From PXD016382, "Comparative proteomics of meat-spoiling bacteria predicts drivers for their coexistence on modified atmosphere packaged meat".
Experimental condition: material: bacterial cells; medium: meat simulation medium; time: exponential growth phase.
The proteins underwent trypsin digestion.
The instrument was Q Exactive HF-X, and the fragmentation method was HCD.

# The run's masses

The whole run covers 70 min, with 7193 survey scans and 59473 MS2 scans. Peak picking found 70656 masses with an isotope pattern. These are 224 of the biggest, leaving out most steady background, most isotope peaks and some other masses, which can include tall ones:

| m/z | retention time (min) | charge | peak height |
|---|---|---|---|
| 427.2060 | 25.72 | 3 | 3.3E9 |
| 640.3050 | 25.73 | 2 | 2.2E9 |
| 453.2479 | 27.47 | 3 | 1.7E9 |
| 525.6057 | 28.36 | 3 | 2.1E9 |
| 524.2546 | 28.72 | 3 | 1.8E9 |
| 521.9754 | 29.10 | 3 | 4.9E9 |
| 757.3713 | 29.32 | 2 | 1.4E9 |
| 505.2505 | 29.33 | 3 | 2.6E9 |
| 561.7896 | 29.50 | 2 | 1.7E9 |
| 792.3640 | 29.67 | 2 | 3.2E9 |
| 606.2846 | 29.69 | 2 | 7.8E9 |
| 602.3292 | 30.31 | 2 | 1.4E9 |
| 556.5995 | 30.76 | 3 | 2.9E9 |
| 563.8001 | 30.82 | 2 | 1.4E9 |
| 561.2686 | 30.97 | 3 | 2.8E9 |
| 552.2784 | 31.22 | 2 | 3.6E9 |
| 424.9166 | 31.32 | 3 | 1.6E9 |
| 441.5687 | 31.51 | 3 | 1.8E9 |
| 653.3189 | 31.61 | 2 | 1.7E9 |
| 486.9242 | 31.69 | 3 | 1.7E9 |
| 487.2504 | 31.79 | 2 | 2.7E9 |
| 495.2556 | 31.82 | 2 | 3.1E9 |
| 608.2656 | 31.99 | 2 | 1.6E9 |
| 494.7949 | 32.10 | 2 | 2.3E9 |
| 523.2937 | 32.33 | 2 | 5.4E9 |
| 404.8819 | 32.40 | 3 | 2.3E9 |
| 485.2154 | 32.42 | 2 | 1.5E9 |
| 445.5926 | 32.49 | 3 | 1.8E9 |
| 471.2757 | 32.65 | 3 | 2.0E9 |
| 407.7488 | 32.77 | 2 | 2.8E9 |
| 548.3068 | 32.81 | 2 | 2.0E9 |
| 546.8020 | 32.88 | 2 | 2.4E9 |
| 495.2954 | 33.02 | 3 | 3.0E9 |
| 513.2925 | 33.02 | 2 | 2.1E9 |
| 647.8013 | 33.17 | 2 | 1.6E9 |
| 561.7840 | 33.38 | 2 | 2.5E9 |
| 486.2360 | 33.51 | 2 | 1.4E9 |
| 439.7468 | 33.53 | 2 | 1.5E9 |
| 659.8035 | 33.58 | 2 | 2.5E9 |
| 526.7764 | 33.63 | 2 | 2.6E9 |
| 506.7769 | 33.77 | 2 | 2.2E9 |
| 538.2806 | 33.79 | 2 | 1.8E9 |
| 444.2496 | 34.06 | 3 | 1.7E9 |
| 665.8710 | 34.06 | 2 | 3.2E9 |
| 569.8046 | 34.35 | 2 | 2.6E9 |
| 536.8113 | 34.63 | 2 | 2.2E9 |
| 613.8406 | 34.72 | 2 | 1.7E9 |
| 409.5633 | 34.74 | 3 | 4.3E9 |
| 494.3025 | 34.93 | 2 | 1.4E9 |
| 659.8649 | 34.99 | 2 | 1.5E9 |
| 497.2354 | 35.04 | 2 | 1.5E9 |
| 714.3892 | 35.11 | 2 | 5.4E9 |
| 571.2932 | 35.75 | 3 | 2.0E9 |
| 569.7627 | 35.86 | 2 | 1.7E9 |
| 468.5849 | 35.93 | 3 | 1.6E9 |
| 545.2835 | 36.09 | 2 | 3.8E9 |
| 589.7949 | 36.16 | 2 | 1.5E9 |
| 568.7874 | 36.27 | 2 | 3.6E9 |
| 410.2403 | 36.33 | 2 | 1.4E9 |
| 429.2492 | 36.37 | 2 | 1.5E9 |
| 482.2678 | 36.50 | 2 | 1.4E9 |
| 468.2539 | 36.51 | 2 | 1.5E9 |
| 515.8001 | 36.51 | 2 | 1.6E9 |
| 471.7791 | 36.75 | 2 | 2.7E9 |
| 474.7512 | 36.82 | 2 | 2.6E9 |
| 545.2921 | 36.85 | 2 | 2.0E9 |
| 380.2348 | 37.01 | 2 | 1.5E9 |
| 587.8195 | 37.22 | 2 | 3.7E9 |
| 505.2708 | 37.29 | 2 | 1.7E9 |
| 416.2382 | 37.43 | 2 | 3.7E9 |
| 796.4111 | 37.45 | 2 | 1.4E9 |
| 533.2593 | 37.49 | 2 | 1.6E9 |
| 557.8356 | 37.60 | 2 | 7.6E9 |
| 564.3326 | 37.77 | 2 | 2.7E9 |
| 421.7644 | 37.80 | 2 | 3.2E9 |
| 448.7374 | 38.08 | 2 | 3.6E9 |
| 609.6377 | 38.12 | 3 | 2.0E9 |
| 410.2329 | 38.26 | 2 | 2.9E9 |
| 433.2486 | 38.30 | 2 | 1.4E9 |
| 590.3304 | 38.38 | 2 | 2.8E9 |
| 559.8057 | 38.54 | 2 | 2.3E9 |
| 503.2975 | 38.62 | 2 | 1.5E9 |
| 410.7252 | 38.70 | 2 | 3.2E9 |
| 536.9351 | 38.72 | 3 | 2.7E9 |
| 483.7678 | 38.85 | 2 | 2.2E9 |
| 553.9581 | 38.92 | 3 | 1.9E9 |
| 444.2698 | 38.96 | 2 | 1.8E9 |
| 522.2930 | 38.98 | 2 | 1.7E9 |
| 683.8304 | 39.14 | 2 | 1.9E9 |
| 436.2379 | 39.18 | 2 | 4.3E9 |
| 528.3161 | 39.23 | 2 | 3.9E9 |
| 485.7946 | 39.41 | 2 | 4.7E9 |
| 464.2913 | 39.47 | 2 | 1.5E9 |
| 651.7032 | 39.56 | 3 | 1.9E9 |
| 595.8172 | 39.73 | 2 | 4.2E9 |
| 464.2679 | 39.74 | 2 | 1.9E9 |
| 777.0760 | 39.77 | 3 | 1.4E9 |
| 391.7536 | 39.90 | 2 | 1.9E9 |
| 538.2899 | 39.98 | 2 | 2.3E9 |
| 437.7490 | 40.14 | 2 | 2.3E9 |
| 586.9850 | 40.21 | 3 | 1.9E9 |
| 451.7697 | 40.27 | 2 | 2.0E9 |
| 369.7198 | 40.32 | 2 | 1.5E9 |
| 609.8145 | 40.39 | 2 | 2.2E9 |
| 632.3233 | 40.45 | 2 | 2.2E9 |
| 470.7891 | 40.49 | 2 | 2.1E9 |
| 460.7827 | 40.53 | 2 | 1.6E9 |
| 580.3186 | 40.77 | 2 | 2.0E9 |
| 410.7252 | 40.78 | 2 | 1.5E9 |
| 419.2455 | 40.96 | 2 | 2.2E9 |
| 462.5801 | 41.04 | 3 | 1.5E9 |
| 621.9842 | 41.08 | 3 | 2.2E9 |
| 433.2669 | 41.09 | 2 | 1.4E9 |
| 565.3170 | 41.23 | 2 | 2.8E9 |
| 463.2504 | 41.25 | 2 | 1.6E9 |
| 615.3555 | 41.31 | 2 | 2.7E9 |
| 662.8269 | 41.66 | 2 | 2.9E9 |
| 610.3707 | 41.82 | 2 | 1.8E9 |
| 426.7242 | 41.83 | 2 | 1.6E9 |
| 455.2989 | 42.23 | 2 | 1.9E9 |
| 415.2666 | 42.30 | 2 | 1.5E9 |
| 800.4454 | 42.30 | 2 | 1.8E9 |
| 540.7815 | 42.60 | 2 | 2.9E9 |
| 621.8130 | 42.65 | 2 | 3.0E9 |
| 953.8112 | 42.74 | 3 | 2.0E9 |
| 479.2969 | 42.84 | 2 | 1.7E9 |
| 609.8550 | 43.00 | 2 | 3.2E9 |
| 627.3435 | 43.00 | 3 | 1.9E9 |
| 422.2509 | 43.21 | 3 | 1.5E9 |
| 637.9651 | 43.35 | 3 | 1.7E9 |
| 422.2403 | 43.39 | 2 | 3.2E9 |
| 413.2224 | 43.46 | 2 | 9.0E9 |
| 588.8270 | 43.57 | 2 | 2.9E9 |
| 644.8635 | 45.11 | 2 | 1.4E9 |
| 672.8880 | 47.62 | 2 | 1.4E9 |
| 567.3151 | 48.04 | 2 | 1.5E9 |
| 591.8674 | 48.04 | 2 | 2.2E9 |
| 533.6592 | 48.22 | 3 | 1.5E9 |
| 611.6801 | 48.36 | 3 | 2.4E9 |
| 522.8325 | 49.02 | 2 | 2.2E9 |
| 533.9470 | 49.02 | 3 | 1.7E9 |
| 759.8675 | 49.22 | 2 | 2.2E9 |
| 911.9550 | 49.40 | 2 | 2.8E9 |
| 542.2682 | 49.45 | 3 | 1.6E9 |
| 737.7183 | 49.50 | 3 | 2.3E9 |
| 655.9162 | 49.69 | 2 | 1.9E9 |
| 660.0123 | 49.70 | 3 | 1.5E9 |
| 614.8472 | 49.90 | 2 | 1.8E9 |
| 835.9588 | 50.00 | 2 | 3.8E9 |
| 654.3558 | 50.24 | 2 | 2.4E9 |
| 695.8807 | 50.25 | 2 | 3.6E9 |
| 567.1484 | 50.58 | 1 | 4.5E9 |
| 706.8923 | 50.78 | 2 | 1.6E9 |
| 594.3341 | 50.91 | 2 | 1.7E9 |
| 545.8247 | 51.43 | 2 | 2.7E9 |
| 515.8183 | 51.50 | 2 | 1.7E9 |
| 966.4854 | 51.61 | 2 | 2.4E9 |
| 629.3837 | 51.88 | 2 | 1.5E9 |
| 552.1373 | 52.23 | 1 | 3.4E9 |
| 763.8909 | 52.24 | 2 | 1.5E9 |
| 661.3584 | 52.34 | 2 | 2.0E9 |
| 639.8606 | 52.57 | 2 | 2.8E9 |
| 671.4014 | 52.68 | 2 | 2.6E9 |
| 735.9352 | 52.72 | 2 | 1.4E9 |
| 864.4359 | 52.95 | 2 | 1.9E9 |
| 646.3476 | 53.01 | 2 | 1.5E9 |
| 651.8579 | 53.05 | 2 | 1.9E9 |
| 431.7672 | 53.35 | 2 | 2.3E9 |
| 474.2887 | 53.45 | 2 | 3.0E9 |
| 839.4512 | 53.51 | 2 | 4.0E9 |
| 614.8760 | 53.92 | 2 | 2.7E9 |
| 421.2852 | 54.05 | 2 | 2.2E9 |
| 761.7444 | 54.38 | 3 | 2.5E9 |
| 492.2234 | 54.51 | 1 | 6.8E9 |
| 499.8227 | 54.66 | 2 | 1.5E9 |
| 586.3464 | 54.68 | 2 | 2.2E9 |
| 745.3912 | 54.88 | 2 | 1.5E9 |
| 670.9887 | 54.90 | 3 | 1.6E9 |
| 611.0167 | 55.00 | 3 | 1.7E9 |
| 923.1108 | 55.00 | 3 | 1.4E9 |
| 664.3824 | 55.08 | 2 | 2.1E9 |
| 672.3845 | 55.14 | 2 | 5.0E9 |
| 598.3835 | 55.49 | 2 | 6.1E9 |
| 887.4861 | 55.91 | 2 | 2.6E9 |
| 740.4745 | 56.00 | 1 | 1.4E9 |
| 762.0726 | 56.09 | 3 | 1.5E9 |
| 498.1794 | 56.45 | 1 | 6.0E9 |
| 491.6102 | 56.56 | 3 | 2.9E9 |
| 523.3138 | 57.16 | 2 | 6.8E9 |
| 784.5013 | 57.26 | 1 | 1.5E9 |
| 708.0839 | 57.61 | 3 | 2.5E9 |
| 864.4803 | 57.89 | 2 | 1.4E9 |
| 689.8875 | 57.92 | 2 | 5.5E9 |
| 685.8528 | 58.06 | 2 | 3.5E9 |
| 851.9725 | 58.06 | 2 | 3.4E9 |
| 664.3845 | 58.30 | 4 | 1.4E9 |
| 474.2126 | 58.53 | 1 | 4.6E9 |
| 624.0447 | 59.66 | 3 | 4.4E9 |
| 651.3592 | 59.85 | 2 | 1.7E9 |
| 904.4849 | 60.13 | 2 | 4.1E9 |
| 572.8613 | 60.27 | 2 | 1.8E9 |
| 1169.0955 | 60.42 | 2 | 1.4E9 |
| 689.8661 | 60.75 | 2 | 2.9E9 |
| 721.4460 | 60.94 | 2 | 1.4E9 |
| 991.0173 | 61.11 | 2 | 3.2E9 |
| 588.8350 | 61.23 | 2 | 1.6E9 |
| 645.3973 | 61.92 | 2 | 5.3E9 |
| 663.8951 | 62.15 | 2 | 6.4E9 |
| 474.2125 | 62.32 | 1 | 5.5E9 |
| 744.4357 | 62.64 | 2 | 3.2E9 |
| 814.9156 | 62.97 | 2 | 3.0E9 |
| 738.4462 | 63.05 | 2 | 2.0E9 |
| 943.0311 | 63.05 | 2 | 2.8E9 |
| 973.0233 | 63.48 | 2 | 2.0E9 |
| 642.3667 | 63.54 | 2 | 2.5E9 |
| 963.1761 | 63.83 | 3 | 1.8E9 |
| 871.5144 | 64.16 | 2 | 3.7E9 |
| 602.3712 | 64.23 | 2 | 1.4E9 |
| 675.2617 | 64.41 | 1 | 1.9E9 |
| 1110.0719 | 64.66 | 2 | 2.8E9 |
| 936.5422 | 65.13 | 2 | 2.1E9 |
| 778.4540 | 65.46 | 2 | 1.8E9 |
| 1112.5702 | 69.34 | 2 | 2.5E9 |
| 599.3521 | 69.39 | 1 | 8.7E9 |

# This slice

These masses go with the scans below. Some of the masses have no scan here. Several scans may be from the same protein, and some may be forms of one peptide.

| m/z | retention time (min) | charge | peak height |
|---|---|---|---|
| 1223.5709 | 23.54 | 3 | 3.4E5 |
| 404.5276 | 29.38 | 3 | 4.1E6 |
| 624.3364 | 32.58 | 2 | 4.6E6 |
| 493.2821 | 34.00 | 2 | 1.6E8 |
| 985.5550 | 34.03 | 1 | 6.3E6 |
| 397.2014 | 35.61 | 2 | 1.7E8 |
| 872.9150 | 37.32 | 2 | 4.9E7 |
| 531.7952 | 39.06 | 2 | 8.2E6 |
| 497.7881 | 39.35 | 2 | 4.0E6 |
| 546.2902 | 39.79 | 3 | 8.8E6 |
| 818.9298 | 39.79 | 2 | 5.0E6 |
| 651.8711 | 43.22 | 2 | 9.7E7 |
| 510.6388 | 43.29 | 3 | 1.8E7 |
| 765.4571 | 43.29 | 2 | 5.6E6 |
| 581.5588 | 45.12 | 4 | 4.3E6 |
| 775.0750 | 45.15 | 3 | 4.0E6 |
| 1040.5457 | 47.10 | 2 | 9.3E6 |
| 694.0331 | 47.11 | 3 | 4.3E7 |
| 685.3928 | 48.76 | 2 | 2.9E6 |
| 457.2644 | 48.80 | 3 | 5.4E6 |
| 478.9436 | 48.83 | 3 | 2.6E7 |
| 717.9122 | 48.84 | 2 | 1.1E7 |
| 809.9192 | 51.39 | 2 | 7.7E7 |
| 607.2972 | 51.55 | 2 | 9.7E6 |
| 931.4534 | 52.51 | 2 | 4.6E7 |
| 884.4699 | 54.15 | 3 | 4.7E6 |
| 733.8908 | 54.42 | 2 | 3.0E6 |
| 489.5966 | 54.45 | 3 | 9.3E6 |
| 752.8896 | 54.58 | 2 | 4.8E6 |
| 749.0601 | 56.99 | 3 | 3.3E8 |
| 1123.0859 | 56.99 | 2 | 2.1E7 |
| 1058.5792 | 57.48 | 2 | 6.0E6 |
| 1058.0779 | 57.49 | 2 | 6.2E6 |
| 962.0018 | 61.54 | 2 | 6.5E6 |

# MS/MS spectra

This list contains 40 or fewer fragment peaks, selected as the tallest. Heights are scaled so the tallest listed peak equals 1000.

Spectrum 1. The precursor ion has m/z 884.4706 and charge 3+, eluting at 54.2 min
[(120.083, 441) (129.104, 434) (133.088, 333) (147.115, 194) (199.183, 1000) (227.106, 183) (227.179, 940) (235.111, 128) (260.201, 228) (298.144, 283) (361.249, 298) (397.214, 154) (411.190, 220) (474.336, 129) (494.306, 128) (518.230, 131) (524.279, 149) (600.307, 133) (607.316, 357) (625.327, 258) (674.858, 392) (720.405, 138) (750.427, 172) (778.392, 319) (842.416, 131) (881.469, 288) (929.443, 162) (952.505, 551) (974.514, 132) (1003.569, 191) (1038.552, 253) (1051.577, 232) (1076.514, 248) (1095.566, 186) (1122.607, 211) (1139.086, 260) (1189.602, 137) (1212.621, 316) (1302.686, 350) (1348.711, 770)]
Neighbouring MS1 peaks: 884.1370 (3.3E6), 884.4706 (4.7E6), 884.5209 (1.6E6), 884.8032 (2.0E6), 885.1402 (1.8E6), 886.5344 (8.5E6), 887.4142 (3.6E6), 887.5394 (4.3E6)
Match: LLFSGGQGGDEKIPEAVAMQQYALK picked at isotope +1
Confidence: secure, 99%
Next best: none in contention
What each peak is:
147.115: y1+
260.201: y2+
494.306: y4+
750.427: y6+
881.469: y7+
952.505: y8+
1051.577: y9+
1122.607: y10+
1348.711: y12+
674.858: y12++
974.514: y18++
1095.566: y21++
1139.086: y22++
1212.621: y23++
227.179: b2+
1189.602: b12+
1302.686: b13+
129.104: y1-H2O+
199.183: a2+
227.106: int(PE)
235.111: int(FS)
298.144: int(PEA)
397.214: int(PEAV)
120.083: immonium F

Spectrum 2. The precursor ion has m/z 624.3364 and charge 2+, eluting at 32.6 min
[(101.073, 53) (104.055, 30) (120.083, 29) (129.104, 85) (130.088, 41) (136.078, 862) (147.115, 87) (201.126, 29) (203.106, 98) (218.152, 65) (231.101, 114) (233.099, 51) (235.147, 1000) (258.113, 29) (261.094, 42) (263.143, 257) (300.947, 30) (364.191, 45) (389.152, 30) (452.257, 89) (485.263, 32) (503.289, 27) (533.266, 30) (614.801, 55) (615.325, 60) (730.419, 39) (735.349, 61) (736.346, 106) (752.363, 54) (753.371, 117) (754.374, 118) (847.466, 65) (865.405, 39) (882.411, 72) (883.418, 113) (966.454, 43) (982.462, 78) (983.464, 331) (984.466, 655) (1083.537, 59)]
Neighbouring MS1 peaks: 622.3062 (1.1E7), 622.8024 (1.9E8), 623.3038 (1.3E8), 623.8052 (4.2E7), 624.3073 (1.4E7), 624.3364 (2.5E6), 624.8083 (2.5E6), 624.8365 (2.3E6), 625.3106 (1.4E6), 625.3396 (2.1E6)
Match: ESAIDTLNKEK
Confidence: outside chance, 35%
Next best: none in contention
What each peak is:
147.115: y1+
847.466: y7+
130.088: y1-NH3+
1083.537: b10-H2O+
615.325: parent-H2O++

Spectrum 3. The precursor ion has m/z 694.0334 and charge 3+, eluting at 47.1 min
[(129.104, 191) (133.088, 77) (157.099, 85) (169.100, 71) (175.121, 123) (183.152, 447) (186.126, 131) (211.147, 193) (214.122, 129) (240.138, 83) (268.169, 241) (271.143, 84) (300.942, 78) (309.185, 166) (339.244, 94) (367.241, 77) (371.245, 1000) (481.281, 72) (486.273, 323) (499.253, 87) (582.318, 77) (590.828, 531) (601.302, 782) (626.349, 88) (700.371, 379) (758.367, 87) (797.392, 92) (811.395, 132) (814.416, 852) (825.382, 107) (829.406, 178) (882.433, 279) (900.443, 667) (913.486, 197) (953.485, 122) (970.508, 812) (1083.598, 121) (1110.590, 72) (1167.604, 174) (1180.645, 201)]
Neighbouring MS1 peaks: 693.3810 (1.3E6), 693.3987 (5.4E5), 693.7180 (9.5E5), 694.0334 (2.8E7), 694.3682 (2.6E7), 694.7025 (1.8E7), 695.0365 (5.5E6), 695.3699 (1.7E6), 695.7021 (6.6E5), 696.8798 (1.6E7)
Match: EKEEELAAPIGVNVDDPVR
Confidence: secure, 99%
Next best: none in contention
What each peak is:
175.121: y1+
371.245: y3+
186.126: y3++
486.273: y4+
601.302: y5+
700.371: y6+
814.416: y7+
913.486: y8+
970.508: y9+
1083.598: y10+
1180.645: y11+
590.828: y11++
626.349: y12++
758.367: b6+
829.406: b7+
900.443: b8+
499.253: b9++
1110.590: b10+
1167.604: b11+
953.485: b18++
797.392: y7-NH3+
582.318: y11-NH3++
240.138: b2-H2O+
811.395: b7-H2O+
882.433: b8-H2O+
129.104: int(GV-CO)
157.099: int(GV)
169.100: int(AP)
183.152: int(PI-CO)
211.147: int(PI)
214.122: int(VN)
268.169: int(PIG)
271.143: int(GVN)
367.241: int(PIGV)
481.281: int(PIGVN)

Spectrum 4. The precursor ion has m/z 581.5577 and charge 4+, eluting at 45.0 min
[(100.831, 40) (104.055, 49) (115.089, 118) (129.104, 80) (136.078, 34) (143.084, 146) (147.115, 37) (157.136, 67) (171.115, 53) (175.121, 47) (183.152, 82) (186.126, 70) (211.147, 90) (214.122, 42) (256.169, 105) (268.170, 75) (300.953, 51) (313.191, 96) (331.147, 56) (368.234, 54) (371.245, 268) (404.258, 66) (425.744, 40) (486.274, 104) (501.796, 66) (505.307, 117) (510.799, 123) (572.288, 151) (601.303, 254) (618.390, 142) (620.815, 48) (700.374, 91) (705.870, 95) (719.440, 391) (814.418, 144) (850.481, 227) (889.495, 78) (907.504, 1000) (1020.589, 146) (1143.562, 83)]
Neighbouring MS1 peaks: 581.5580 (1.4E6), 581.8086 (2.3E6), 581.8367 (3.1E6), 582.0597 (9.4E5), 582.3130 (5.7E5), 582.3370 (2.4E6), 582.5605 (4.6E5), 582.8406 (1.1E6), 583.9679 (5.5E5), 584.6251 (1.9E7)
Against scan 3, the neutral mass is about 243.12 Da heavier. The peaks in common include scan 3's y1+, y3+, y3++, y4+, y5+, y6+ and y7+. Shifted by that mass, divided by the ion's charge: that scan's b8+ to 1143.562 (b10+ here), b9++ to 620.815 (b11++ here).
Match: DKEKEEELAAPIGVNVDDPVR
Confidence: probable, 90%
Next best: none in contention
What each peak is:
175.121: y1+
371.245: y3+
186.126: y3++
486.274: y4+
601.303: y5+
700.374: y6+
814.418: y7+
1143.562: b10+
572.288: b10++
620.815: b11++
705.870: b13++
268.170: int(PIG)
Another precursor seems to contribute: AAIGMTLTGTVK, charge 2, m/z 581.84; its peaks: b2+ 143.084, y1+ 147.115, b3+ 256.169, b4+ 313.191, y4+ 404.258, y5+ 505.307, y6+ 618.390, y7+ 719.440, y8+ 850.481, y9+ 907.504, y10+ 1020.589

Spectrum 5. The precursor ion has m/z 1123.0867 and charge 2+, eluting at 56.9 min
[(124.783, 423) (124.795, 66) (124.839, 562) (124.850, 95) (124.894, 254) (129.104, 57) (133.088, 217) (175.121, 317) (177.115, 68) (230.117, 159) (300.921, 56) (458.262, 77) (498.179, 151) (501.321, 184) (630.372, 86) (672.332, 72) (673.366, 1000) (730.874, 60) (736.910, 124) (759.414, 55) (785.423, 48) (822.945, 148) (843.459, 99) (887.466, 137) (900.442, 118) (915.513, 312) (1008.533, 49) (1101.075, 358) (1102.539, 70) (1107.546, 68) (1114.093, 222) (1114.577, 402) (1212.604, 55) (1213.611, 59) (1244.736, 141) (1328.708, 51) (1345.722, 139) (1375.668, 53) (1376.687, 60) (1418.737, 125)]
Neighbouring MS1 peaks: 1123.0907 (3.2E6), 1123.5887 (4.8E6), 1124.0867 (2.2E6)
Match: TQIEEALDTLTDREENVLR
Confidence: secure, 99%
Next best: none in contention
What each peak is:
175.121: y1+
501.321: y4+
630.372: y5+
759.414: y6+
915.513: y7+
1345.722: y11+
673.366: y11++
730.874: y12++
822.945: y14++
887.466: y15++
1008.533: y17++
230.117: b2+
672.332: b6+
900.442: b8+
1114.577: b10+
1328.708: y11-NH3+

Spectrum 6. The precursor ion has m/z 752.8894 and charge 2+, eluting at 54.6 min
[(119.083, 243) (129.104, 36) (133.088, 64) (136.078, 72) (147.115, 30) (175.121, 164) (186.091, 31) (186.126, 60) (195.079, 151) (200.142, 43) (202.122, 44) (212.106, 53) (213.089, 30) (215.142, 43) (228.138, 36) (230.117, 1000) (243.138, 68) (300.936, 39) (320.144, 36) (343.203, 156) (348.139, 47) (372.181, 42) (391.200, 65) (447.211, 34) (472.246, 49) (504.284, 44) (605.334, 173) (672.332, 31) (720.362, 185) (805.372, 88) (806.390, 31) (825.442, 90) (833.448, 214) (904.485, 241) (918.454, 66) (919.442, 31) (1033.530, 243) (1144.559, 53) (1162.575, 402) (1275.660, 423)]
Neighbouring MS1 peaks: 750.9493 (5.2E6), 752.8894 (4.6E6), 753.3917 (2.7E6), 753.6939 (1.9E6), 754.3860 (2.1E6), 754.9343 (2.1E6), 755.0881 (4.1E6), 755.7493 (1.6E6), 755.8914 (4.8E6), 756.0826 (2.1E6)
Compared with scan 5, this peptide measures about 740.39 Da lighter. The peaks in common include that scan's b2+, b6+ and y1+. Moved by the same mass: scan 5's y11+ to 605.334 (y5+ here).
Match: TQIEEALDTLTDR
Confidence: secure, 99%
Next best: none in contention
What each peak is:
175.121: y1+
391.200: y3+
504.284: y4+
605.334: y5+
720.362: y6+
833.448: y7+
904.485: y8+
1033.530: y9+
1162.575: y10+
1275.660: y11+
230.117: b2+
343.203: b3+
472.246: b4+
672.332: b6+
1144.559: y10-H2O+
212.106: b2-H2O+
213.089: b2-NH3+
202.122: a2+
215.142: int(TL)
243.138: int(IE)
372.181: int(IEE)

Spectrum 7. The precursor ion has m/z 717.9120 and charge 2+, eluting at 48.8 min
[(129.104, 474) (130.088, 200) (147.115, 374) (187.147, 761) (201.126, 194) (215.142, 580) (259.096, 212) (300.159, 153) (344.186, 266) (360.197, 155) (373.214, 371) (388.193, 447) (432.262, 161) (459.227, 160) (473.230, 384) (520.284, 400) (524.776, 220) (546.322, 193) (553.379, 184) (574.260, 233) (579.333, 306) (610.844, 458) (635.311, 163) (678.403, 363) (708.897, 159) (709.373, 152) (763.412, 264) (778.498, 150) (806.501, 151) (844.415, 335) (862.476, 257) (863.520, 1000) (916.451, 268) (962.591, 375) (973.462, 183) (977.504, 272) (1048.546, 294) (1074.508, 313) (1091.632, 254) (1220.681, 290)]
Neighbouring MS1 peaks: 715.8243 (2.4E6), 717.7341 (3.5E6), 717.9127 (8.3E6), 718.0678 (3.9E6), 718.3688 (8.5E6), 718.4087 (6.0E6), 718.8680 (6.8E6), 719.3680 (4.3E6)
Match: TLEEVGKVFGVTR
Confidence: secure, 99%
Next best: none in contention
What each peak is:
432.262: y4+
579.333: y5+
678.403: y6+
806.501: y7+
863.520: y8+
962.591: y9+
1091.632: y10+
546.322: y10++
1220.681: y11+
610.844: y11++
215.142: b2+
344.186: b3+
473.230: b4+
187.147: a2+
201.126: int(VT)
259.096: int(EE)

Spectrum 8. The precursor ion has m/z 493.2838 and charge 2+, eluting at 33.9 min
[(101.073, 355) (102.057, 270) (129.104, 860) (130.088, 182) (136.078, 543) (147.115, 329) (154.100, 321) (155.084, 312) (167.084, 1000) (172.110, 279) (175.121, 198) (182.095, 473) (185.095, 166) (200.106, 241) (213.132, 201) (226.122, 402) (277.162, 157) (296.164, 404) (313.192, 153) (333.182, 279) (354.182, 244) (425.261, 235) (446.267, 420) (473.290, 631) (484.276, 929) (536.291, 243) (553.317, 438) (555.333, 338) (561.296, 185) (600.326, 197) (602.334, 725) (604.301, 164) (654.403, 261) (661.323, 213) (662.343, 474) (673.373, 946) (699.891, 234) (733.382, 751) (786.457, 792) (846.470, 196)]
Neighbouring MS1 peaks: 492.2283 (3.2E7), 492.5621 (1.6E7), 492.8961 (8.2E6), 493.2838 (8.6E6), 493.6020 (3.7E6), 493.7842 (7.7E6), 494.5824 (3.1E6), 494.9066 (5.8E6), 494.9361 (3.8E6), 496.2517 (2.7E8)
Match: QALAEANLR
Confidence: probable, 95%
Next best: none in contention
What each peak is:
175.121: y1+
473.290: y4+
602.334: y5+
673.373: y6+
786.457: y7+
200.106: b2+
313.192: b3+
182.095: b2-H2O+
296.164: b3-NH3+
101.073: a1+
172.110: a2+
484.276: parent-H2O++
102.057: immonium E

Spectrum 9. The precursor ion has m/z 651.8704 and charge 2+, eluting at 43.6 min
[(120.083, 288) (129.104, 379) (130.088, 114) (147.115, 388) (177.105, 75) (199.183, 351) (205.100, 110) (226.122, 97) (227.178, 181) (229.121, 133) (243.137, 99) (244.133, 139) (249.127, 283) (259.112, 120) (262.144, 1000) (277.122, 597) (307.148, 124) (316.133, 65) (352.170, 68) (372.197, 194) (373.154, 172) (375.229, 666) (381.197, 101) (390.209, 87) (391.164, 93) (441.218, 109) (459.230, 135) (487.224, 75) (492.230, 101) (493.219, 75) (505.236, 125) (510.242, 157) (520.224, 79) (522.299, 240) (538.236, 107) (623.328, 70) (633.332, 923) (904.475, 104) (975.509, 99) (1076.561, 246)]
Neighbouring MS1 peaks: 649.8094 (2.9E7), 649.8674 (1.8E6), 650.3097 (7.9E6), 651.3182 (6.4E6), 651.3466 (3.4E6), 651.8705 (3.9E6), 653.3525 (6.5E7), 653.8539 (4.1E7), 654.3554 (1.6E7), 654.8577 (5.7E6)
Match: LLTADEEVTLAK
Confidence: probable, 90%
Next best: none in contention
What each peak is:
147.115: y1+
904.475: y8+
975.509: y9+
1076.561: y10+
227.178: b2+
129.104: y1-H2O+
130.088: y1-NH3+
199.183: a2+

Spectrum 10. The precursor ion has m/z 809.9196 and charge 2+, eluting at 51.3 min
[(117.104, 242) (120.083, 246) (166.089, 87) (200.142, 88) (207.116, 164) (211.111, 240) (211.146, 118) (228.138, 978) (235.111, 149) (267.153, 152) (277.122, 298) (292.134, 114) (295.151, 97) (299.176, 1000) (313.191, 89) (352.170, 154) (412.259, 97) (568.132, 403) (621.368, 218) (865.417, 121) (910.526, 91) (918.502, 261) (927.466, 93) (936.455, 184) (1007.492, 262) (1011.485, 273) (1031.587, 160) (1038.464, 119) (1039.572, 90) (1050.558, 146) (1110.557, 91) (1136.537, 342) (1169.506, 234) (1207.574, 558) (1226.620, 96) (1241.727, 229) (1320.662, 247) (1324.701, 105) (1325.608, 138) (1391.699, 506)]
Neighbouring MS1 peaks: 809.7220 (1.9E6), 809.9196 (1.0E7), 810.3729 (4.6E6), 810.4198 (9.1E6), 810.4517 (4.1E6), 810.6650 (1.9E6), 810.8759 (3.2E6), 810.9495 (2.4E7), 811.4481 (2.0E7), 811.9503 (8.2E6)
Match: no reliable match

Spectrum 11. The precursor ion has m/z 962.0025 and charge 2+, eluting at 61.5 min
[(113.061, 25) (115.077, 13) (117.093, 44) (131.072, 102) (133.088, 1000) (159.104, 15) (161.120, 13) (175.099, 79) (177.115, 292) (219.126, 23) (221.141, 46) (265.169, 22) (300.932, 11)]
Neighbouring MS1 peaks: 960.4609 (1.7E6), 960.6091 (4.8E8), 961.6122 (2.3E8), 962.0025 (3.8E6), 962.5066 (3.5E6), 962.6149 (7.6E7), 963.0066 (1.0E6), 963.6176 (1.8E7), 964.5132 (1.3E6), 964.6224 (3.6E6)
Match: GM(+15.99)QFLDLIQEGNIGLMK
Confidence: outside chance, 25%
Next best: GMQFLDLIQEGNIGLM(+15.99)K - outside chance, 25%; GM(+15.99)QFLDLIQEGNLGLMK - outside chance, 10%
What each peak is (best match): no assignments

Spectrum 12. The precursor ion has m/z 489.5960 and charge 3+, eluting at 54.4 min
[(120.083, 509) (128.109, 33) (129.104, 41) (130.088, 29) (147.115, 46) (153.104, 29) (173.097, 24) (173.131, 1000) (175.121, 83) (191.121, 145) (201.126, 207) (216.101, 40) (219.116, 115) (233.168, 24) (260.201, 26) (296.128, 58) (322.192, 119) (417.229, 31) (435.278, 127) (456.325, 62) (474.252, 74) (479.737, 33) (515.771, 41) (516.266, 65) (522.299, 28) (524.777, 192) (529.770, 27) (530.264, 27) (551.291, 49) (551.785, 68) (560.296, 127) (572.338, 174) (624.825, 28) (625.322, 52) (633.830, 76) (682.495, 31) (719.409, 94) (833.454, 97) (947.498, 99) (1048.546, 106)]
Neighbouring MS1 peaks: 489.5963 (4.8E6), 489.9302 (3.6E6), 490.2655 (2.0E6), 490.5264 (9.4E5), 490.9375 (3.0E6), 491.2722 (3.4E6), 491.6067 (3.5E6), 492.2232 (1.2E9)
Match: SLFATNNFHLFR
Confidence: secure, 99%
Next best: none in contention
What each peak is:
175.121: y1+
322.192: y2+
435.278: y3+
572.338: y4+
719.409: y5+
833.454: y6+
417.229: y6++
947.498: y7+
474.252: y7++
1048.546: y8+
524.777: y8++
560.296: y9++
633.830: y10++
201.126: b2+
515.771: y8-H2O++
516.266: y8-NH3++
551.291: y9-H2O++
551.785: y9-NH3++
624.825: y10-H2O++
625.322: y10-NH3++
173.131: a2+
191.121: int(FA-CO)
216.101: int(TN)
219.116: int(FA)
120.083: immonium F

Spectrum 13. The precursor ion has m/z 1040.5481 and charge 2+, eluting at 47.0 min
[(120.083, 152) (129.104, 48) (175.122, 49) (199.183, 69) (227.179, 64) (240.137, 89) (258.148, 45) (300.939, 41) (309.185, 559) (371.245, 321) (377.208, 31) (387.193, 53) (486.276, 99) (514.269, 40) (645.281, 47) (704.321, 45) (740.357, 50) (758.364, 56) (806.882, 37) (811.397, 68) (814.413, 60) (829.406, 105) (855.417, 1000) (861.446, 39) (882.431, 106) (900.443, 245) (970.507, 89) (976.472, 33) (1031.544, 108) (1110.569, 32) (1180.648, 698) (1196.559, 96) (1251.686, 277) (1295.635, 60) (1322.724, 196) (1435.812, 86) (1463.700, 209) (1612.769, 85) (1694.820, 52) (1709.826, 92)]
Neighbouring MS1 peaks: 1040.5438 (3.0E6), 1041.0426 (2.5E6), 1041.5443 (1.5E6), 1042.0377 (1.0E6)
Same neutral mass as scan 3, in a different charge state and at about the same time. Shared peaks include that scan's b8+, b10+, y1+, y3+, y4+, y7+, y9+ and y11+.
Match: EKEEELAAPIGVNVDDPVR
Confidence: secure, 99%
Next best: none in contention
What each peak is:
175.122: y1+
371.245: y3+
486.276: y4+
814.413: y7+
970.507: y9+
1180.648: y11+
1251.686: y12+
1322.724: y13+
1435.812: y14+
258.148: b2+
387.193: b3+
645.281: b5+
758.364: b6+
829.406: b7+
900.443: b8+
1110.569: b10+
1709.826: b16+
855.417: b16++
240.137: b2-H2O+
740.357: b6-H2O+
811.397: b7-H2O+
882.431: b8-H2O+
1031.544: parent-H2O++
Another precursor seems to contribute: LIGSPPGYVGYDEGGQLTEK, charge 2, m/z 1040.53; its peaks: b2+ 227.179, y3+ 377.208, y8+ 861.446, y9+ 976.472, y11+ 1196.559, y12+ 1295.635, y15+ 1612.769

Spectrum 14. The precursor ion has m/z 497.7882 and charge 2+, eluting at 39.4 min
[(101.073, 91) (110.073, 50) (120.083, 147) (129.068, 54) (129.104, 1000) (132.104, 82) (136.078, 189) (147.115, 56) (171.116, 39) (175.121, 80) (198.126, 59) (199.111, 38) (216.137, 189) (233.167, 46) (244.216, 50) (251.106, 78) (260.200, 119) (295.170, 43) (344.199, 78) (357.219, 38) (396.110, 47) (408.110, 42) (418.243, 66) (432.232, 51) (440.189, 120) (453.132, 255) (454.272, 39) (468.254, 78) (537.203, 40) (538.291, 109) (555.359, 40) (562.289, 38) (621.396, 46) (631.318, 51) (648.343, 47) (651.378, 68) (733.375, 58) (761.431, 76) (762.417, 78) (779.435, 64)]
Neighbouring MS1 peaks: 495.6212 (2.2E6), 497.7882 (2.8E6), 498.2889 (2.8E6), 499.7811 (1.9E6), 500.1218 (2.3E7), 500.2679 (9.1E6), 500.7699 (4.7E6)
Match: SKQLKDYL
Confidence: secure, 99%
Next best: none in contention
What each peak is:
132.104: y1+
295.170: y2+
538.291: y4+
651.378: y5+
779.435: y6+
454.272: y7++
216.137: b2+
344.199: b3+
432.232: b7++
761.431: y6-H2O+
762.417: y6-NH3+
198.126: b2-H2O+
199.111: b2-NH3+
357.219: int(LKD)
101.073: immonium Q
136.078: immonium Y

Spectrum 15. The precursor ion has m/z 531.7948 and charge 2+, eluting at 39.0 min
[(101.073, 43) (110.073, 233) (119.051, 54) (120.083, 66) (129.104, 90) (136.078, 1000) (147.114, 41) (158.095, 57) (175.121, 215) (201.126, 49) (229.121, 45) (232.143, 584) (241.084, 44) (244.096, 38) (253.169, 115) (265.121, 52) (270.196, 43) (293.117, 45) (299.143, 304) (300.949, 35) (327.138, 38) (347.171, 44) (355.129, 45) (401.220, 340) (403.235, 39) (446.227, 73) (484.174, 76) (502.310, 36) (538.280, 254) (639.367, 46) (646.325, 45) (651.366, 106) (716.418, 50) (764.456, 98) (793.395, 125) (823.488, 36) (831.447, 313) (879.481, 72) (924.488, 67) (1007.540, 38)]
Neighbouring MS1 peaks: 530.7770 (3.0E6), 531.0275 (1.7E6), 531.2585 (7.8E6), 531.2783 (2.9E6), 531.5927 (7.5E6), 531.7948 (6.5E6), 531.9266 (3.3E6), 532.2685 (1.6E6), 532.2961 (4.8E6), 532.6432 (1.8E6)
Match: LRFGLEDGR
Confidence: secure, 99%
Next best: none in contention
What each peak is:
175.121: y1+
232.143: y2+
347.171: y3+
646.325: y6+
793.395: y7+
270.196: b2+
716.418: b6+
831.447: b7+
158.095: y1-NH3+
253.169: b2-NH3+
120.083: immonium F
Another precursor seems to contribute: YYEEQDLIHPER, charge 3, m/z 531.26; its peaks: b2+ 327.138, y3+ 401.220, y4+ 538.280, y5+ 651.366, y6+ 764.456, y7+ 879.481, y8+ 1007.540

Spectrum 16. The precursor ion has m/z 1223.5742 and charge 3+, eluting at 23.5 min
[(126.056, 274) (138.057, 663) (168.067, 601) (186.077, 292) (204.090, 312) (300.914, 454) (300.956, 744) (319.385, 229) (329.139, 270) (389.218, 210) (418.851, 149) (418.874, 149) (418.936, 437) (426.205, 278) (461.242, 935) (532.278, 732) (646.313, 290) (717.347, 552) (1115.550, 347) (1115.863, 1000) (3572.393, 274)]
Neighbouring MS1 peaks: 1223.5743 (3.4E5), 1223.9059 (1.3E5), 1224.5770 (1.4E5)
Match: unassigned

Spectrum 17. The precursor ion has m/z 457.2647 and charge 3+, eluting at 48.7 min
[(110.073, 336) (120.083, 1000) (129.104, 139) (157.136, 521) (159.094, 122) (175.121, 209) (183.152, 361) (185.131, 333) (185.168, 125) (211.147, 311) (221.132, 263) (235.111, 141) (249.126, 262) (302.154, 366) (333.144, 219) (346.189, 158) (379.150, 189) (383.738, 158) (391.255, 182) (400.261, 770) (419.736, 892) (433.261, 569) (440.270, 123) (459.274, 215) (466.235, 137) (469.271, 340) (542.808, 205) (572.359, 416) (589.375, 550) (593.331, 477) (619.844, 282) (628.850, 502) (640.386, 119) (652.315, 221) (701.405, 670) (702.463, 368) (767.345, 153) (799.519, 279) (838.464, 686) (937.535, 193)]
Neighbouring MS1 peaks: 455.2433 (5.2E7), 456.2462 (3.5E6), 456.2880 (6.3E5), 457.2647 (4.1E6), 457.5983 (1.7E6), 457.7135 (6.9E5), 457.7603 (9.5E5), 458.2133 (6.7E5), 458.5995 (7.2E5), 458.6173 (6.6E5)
Match: IATFVHELINGR
Confidence: secure, 99%
Next best: none in contention
What each peak is:
175.121: y1+
346.189: y3+
459.274: y4+
572.359: y5+
701.405: y6+
838.464: y7+
419.736: y7++
937.535: y8+
469.271: y8++
542.808: y9++
593.331: y10++
628.850: y11++
185.131: b2+
619.844: y11-H2O++
157.136: a2+
221.132: int(TF-CO)
249.126: int(TF)
110.073: immonium H
120.083: immonium F

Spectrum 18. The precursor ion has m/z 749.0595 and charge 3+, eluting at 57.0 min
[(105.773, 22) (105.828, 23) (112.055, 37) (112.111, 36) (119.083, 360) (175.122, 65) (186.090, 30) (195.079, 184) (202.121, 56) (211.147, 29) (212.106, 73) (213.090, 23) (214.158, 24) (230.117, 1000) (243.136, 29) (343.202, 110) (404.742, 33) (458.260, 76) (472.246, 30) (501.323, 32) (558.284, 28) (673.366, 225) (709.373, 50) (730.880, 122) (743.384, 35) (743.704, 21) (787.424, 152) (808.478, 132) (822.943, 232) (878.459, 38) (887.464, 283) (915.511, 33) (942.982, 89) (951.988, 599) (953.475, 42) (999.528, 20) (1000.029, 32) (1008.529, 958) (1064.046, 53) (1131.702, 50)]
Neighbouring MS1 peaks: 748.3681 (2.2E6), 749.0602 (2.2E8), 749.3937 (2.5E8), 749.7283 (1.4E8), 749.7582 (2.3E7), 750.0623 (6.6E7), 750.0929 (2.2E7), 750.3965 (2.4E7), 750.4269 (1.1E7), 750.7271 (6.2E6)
The same neutral mass as scan 5, in a different charge state and at about the same time. The peaks in common include that scan's y1+, y4+, y7+, y11++, y12++, y14++, y15++ and y17++.
Match: TQIEEALDTLTDREENVLR
Confidence: secure, 99%
Next best: none in contention
What each peak is:
175.122: y1+
501.323: y4+
915.511: y7+
458.260: y7++
673.366: y11++
730.880: y12++
787.424: y13++
822.943: y14++
887.464: y15++
951.988: y16++
1008.529: y17++
230.117: b2+
343.202: b3+
472.246: b4+
878.459: y15-H2O++
942.982: y16-H2O++
999.528: y17-H2O++
1064.046: y18-NH3++
212.106: b2-H2O+
213.090: b2-NH3+
202.121: a2+
743.384: parent-NH3+++
243.136: int(IE)
1000.029: y17-H2O++ iso1

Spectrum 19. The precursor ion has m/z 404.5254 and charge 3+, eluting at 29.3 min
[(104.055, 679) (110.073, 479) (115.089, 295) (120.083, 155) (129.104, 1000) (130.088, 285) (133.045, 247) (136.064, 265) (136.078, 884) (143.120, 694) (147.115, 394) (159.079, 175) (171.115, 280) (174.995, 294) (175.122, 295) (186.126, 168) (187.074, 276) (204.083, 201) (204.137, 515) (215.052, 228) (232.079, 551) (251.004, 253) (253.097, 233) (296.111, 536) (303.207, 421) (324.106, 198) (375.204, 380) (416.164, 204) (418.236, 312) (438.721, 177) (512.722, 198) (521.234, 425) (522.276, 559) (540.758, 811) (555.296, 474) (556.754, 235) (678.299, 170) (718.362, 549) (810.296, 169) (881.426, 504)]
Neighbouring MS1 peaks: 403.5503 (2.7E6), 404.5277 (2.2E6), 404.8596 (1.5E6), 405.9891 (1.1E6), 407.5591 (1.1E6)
Match: VAC(+57.02)YYHDVGK
Confidence: probable, 90%
Next best: none in contention
What each peak is:
147.115: y1+
204.137: y2+
303.207: y3+
418.236: y4+
555.296: y5+
718.362: y6+
881.426: y7+
521.234: y8++
556.754: y9++
171.115: b2+
129.104: y1-H2O+
130.088: y1-NH3+
186.126: y2-H2O+
512.722: y8-NH3++
143.120: a2+
204.083: int(AC(+57.02)-CO)
232.079: int(AC(+57.02))
253.097: int(HD)
296.111: int(C(+57.02)Y-CO)
324.106: int(C(+57.02)Y)
416.164: int(YHD)
110.073: immonium H
133.045: immonium C(cam)
136.078: immonium Y

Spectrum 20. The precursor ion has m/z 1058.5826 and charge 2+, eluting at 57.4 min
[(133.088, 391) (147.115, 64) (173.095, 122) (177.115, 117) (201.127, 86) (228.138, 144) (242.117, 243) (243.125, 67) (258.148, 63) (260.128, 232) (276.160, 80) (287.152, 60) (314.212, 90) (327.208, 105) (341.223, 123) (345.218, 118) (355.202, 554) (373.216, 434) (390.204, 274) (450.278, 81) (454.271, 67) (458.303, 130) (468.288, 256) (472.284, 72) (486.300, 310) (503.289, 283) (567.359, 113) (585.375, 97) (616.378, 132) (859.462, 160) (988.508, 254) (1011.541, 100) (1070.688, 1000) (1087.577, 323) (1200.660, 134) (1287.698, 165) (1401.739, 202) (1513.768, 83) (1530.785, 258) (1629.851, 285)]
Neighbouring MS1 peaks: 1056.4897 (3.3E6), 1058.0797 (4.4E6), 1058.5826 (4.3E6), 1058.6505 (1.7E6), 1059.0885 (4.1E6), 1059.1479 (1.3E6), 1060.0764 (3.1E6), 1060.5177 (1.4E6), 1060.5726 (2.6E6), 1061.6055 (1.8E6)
Match: TASLIVENSIVENEILNEK picked at isotope +1
Confidence: secure, 99%
Next best: none in contention
What each peak is:
147.115: y1+
276.160: y2+
390.204: y3+
503.289: y4+
616.378: y5+
859.462: y7+
988.508: y8+
1087.577: y9+
1200.660: y10+
1287.698: y11+
1401.739: y12+
1530.785: y13+
1629.851: y14+
173.095: b2+
260.128: b3+
373.216: b4+
486.300: b5+
585.375: b6+
258.148: y2-H2O+
1513.768: y13-NH3+
242.117: b3-H2O+
355.202: b4-H2O+
468.288: b5-H2O+
567.359: b6-H2O+
1011.541: b10-NH3+
345.218: a4+
458.303: a5+
201.127: int(SL)
228.138: int(LN)
314.212: int(SLI)
341.223: int(ILN)

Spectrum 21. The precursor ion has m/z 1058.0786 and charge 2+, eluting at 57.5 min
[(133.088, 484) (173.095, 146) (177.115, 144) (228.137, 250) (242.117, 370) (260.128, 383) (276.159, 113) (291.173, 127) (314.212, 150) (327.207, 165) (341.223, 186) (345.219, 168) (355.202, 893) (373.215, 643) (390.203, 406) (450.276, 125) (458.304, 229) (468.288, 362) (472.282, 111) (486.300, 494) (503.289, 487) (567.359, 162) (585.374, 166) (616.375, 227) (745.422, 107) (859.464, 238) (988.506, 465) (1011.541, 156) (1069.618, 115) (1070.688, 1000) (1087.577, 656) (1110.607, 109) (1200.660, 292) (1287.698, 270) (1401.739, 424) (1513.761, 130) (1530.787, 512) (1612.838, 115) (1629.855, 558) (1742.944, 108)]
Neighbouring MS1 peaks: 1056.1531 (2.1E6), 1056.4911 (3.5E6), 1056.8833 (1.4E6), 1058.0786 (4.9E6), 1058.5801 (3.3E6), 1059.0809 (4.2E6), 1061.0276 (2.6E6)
Match: TASLIVENSIVENEILNEK
Confidence: secure, 99%
Next best: none in contention
What each peak is:
276.159: y2+
390.203: y3+
503.289: y4+
616.375: y5+
745.422: y6+
859.464: y7+
988.506: y8+
1087.577: y9+
1200.660: y10+
1287.698: y11+
1401.739: y12+
1530.787: y13+
1629.855: y14+
1742.944: y15+
173.095: b2+
260.128: b3+
373.215: b4+
486.300: b5+
585.374: b6+
1513.761: y13-NH3+
242.117: b3-H2O+
355.202: b4-H2O+
468.288: b5-H2O+
567.359: b6-H2O+
1011.541: b10-NH3+
345.219: a4+
458.304: a5+
228.137: int(LN)
314.212: int(SLI)
341.223: int(ILN)

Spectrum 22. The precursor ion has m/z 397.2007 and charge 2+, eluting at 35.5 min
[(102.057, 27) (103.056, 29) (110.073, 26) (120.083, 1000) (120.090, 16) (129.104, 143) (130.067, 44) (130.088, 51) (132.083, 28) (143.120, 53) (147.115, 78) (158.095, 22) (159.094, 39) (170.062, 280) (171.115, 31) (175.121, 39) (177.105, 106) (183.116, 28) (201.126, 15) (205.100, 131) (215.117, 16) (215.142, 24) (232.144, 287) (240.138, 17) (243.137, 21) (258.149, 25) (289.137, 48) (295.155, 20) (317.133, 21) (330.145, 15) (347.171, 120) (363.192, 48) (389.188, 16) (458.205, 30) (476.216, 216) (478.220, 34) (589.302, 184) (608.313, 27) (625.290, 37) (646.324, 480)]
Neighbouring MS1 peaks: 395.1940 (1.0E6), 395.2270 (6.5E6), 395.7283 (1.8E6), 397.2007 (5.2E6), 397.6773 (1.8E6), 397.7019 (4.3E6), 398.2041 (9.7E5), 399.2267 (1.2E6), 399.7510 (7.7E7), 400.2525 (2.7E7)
Relative to scan 15, this peptide measures about 269.19 Da lighter. Recurring here: scan 15's y1+, y2+, y3+ and y6+.
Match: FGLEDGR
Confidence: secure, 99%
Next best: none in contention
What each peak is:
175.121: y1+
232.144: y2+
347.171: y3+
476.216: y4+
589.302: y5+
295.155: y5++
646.324: y6+
205.100: b2+
158.095: y1-NH3+
215.117: y2-NH3+
330.145: y3-NH3+
458.205: y4-H2O+
177.105: a2+
143.120: int(GL-CO)
171.115: int(GL)
215.142: int(LE-CO)
243.137: int(LE)
102.057: immonium E
120.083: immonium F

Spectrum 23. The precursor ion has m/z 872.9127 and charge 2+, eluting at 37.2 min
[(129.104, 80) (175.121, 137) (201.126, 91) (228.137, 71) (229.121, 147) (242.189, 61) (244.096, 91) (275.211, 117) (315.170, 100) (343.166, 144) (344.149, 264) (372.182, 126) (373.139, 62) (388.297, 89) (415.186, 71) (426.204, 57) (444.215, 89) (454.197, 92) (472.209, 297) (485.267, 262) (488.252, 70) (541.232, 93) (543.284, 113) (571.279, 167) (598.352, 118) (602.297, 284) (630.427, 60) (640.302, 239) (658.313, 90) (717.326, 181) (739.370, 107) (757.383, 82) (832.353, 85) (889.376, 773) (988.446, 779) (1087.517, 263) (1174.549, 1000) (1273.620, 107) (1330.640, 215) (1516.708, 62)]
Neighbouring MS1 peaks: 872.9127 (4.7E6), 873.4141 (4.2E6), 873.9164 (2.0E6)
Match: VEDAGVSVVGDDGGPTDR
Confidence: secure, 99%
Next best: none in contention
What each peak is:
175.121: y1+
488.252: y4+
602.297: y6+
717.326: y7+
832.353: y8+
889.376: y9+
988.446: y10+
1087.517: y11+
1174.549: y12+
1273.620: y13+
1330.640: y14+
1516.708: y16+
229.121: b2+
344.149: b3+
415.186: b4+
472.209: b5+
571.279: b6+
658.313: b7+
757.383: b8+
454.197: b5-H2O+
640.302: b7-H2O+
739.370: b8-H2O+
201.126: a2+
444.215: a5+
543.284: a6+
228.137: int(AGV)
244.096: int(DAG)
315.170: int(AGVS)
343.166: int(DAGV)
373.139: int(EDAG)

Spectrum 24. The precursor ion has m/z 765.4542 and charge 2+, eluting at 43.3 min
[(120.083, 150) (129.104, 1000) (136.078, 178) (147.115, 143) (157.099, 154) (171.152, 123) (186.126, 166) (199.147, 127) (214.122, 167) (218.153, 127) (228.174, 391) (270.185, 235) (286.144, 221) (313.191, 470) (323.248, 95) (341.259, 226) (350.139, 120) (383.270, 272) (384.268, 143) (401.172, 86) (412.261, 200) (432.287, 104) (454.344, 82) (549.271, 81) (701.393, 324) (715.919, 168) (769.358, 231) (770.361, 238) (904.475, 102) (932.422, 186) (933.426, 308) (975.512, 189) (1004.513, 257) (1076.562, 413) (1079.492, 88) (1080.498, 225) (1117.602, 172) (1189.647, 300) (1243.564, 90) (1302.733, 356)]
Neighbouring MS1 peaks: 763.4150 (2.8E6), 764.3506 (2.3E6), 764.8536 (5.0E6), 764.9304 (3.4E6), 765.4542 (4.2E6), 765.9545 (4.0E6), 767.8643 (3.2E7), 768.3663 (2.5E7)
Against scan 9, the neutral mass is about 227.17 Da heavier. The peaks in common include scan 9's y1+, y8+, y9+ and y10+. Moved by the same mass: scan 9's b2+ to 454.344 (b4+ here).
Match: VKLLTADEEVTLAK
Confidence: secure, 99%
Next best: none in contention
What each peak is:
147.115: y1+
218.153: y2+
432.287: y4+
904.475: y8+
975.512: y9+
1076.562: y10+
1189.647: y11+
1302.733: y12+
715.919: y13++
228.174: b2+
341.259: b3+
454.344: b4+
129.104: y1-H2O+
323.248: b3-H2O+
Another precursor seems to contribute: VVNVIGNGNVSTDIK, charge 2, m/z 764.93; its peaks: b2+ 199.147, b3+ 313.191, b4+ 412.261, y10+ 1004.513, y11+ 1117.602

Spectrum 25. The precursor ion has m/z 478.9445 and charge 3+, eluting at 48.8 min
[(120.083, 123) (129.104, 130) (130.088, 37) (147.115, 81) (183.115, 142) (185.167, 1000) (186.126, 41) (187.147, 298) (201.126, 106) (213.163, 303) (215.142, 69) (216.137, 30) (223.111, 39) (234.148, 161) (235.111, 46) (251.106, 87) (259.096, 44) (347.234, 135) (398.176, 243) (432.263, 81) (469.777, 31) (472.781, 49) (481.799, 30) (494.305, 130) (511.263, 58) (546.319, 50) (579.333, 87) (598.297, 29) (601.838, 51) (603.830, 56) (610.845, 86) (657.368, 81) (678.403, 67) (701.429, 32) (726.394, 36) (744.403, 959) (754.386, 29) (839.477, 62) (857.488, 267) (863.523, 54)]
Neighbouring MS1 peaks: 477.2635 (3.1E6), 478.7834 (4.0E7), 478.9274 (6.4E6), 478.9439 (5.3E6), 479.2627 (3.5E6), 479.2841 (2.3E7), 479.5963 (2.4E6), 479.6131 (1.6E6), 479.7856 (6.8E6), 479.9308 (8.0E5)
Same neutral mass as scan 7, at another charge and at about the same time. The peaks in common include scan 7's b2+, y4+, y5+, y6+, y8+, y10++ and y11++.
Match: TLEEVGKVFGVTR
Confidence: secure, 99%
Next best: none in contention
What each peak is:
432.263: y4+
579.333: y5+
678.403: y6+
863.523: y8+
481.799: y9++
546.319: y10++
610.845: y11++
215.142: b2+
601.838: y11-H2O++
187.147: a2+
120.083: immonium F
Another precursor seems to contribute: VLSYFLSK, charge 2, m/z 478.78; its peaks: y1+ 147.115, b2+ 213.163, y2+ 234.148, y3+ 347.234, y4+ 494.305, y5+ 657.368, y6+ 744.403, y7+ 857.488

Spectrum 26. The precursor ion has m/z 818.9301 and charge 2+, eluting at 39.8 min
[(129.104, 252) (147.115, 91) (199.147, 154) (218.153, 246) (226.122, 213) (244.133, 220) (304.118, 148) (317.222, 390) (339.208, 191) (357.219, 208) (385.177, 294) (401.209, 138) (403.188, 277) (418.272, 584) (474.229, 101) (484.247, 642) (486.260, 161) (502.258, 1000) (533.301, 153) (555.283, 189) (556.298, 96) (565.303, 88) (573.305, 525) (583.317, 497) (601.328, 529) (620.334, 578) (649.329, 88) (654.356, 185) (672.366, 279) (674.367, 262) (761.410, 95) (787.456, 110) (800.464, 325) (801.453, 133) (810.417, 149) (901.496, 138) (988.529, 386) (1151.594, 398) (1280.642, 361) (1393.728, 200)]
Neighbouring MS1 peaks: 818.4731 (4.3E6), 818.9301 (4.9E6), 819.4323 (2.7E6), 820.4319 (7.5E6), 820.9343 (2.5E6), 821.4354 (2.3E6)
Match: DKLEYSNLTGNNLR
Confidence: secure, 99%
Next best: none in contention
What each peak is:
674.367: y6+
787.456: y7+
901.496: y8+
988.529: y9+
1151.594: y10+
1280.642: y11+
1393.728: y12+
761.410: y13++
244.133: b2+
357.219: b3+
486.260: b4+
649.329: b5+
556.298: y5-NH3+
226.122: b2-H2O+
339.208: b3-H2O+
810.417: parent-NH3++

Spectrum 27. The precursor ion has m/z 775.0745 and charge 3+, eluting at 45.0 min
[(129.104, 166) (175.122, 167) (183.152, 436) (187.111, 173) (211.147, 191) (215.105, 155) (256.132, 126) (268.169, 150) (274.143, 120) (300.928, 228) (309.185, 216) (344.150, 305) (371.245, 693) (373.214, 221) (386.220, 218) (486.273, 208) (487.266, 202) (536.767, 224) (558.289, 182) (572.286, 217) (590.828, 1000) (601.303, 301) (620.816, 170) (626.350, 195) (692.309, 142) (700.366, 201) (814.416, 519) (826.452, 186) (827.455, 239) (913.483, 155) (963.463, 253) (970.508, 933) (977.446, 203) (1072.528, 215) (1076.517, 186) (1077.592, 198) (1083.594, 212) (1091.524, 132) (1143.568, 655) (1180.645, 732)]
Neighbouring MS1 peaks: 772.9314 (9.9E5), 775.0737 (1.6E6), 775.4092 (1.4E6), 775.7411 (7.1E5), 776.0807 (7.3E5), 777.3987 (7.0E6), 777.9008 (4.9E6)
Same neutral mass as scan 4, in a different charge state and at about the same time. Shared peaks include that scan's b10++, b11++, y1+, y3+, y4+, y5+, y6+ and y7+.
Match: DKEKEEELAAPIGVNVDDPVR
Confidence: secure, 99%
Next best: none in contention
What each peak is:
175.122: y1+
371.245: y3+
486.273: y4+
601.303: y5+
700.366: y6+
814.416: y7+
913.483: y8+
970.508: y9+
1083.594: y10+
1180.645: y11+
590.828: y11++
626.350: y12++
1072.528: b9+
536.767: b9++
1143.568: b10+
572.286: b10++
620.816: b11++
183.152: int(PI-CO)
187.111: int(VD-CO)
211.147: int(PI)
215.105: int(VD)
268.169: int(PIG)
Another precursor seems to contribute: SSVVVVGTQWGDEGK, charge 2, m/z 774.40; its peaks: b3+ 274.143, b4+ 373.214, y9+ 977.446, y10+ 1076.517

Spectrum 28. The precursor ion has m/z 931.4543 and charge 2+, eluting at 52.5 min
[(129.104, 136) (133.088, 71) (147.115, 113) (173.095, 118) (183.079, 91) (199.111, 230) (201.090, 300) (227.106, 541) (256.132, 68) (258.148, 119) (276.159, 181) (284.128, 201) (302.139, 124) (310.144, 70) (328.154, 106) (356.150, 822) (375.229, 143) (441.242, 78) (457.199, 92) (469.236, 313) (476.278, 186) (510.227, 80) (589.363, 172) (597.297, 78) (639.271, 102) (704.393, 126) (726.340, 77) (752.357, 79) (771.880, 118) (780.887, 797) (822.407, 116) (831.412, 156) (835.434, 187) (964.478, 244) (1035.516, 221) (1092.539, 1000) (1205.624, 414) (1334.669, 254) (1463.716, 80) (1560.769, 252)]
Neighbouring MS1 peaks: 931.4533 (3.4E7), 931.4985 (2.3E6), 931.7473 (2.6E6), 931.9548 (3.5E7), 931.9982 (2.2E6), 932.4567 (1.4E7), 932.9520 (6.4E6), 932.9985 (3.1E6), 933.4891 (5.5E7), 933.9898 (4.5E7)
Match: EATPEELGAEMDLTVEK
Confidence: secure, 99%
Next best: none in contention
What each peak is:
147.115: y1+
276.159: y2+
375.229: y3+
476.278: y4+
589.363: y5+
704.393: y6+
835.434: y7+
964.478: y8+
1035.516: y9+
1092.539: y10+
1205.624: y11+
1334.669: y12+
1463.716: y13+
1560.769: y14+
780.887: y14++
831.412: y15++
201.090: b2+
302.139: b3+
129.104: y1-H2O+
258.148: y2-H2O+
771.880: y14-H2O++
822.407: y15-H2O++
183.079: b2-H2O+
284.128: b3-H2O+
510.227: b5-H2O+
639.271: b6-H2O+
752.357: b7-H2O+
173.095: a2+
199.111: int(TP)
227.106: int(PE)
310.144: int(TPE-H2O)
328.154: int(TPE)
356.150: int(PEE)
457.199: int(TPEE)
469.236: int(PEEL)
597.297: int(PEELGA)

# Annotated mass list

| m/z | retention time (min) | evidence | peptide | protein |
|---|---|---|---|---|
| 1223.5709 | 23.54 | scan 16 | no label | - |
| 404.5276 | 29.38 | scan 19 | VAC(+57.02)YYHDVGK | Phosphohydrolase (A0A7Z8CX49) |
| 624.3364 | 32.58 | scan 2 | ESAIDTLNKEK (only a guess) | Phosphohydrolase (A0A7Z8CX49), if the peptide is right |
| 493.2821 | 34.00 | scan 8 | QALAEANLR | sigA |
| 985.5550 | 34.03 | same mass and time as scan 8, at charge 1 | QALAEANLR | sigA |
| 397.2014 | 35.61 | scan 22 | FGLEDGR | sigA |
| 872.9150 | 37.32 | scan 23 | VEDAGVSVVGDDGGPTDR | sigA |
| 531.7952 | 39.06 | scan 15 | LRFGLEDGR | sigA |
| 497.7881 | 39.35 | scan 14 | SKQLKDYL | sigA |
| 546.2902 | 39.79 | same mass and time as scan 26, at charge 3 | DKLEYSNLTGNNLR | Phosphohydrolase (A0A7Z8CX49) |
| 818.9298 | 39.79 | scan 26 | DKLEYSNLTGNNLR | Phosphohydrolase (A0A7Z8CX49) |
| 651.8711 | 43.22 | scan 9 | LLTADEEVTLAK | sigA |
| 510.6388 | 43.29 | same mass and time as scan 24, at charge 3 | VKLLTADEEVTLAK | sigA |
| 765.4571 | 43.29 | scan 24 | VKLLTADEEVTLAK | sigA |
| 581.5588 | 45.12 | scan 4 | DKEKEEELAAPIGVNVDDPVR | sigA |
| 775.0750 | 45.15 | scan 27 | DKEKEEELAAPIGVNVDDPVR | sigA |
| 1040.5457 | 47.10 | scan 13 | EKEEELAAPIGVNVDDPVR | sigA |
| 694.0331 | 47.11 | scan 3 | EKEEELAAPIGVNVDDPVR | sigA |
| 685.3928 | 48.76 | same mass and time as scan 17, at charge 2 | IATFVHELINGR | Phosphohydrolase (A0A7Z8CX49) |
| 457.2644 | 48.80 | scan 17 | IATFVHELINGR | Phosphohydrolase (A0A7Z8CX49) |
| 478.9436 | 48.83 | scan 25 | TLEEVGKVFGVTR | sigA |
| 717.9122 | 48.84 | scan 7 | TLEEVGKVFGVTR | sigA |
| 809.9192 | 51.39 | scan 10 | no label | - |
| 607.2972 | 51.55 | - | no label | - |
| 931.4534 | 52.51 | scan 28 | EATPEELGAEMDLTVEK | sigA |
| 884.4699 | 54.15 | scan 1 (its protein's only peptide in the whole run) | LLFSGGQGGDEKIPEAVAMQQYALK picked at isotope +1 | DUF218 domain-containing protein (A0A2R7ZVR3) (rests on one peptide) |
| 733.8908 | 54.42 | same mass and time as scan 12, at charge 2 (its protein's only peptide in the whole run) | SLFATNNFHLFR | DUF218 domain-containing protein (A0A2R7ZVR3) (rests on one peptide) |
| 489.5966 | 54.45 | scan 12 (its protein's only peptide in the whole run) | SLFATNNFHLFR | DUF218 domain-containing protein (A0A2R7ZVR3) (rests on one peptide) |
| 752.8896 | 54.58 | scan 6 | TQIEEALDTLTDR | sigA |
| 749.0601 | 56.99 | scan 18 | TQIEEALDTLTDREENVLR | sigA |
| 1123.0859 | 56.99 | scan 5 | TQIEEALDTLTDREENVLR | sigA |
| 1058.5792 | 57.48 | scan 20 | TASLIVENSIVENEILNEK picked at isotope +1 | Phosphohydrolase (A0A7Z8CX49) |
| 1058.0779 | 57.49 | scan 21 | TASLIVENSIVENEILNEK | Phosphohydrolase (A0A7Z8CX49) |
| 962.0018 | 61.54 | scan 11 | GM(+15.99)QFLDLIQEGNIGLMK (only a guess) | sigA, if the peptide is right |

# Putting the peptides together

- Scans 1 and 12: 2 peptides of DUF218 domain-containing protein (CKN69_08815, A0A2R7ZVR3). These scans cover residues 206-230 and 269-280 of its 345 residues.
- Scans 3, 4, 5, 6, 7, 8, 9, 13, 14, 15, 18, 22, 23, 24, 25, 27 and 28: 13 peptides of RNA polymerase sigma factor SigA (sigA, A0A2R7ZZI4). These scans cover residues 56-73, 85-105, 114-127, 138-146, 238-254, 303-330, 333-345 and 365-372 of its 372 residues. Scan 11 may belong here too.
- Scans 17, 19, 20, 21 and 26: 4 peptides of Phosphohydrolase (CKN69_09725, A0A7Z8CX49). These scans cover residues 204-236, 538-547 and 666-677 of its 728 residues. Scan 2 may belong here too.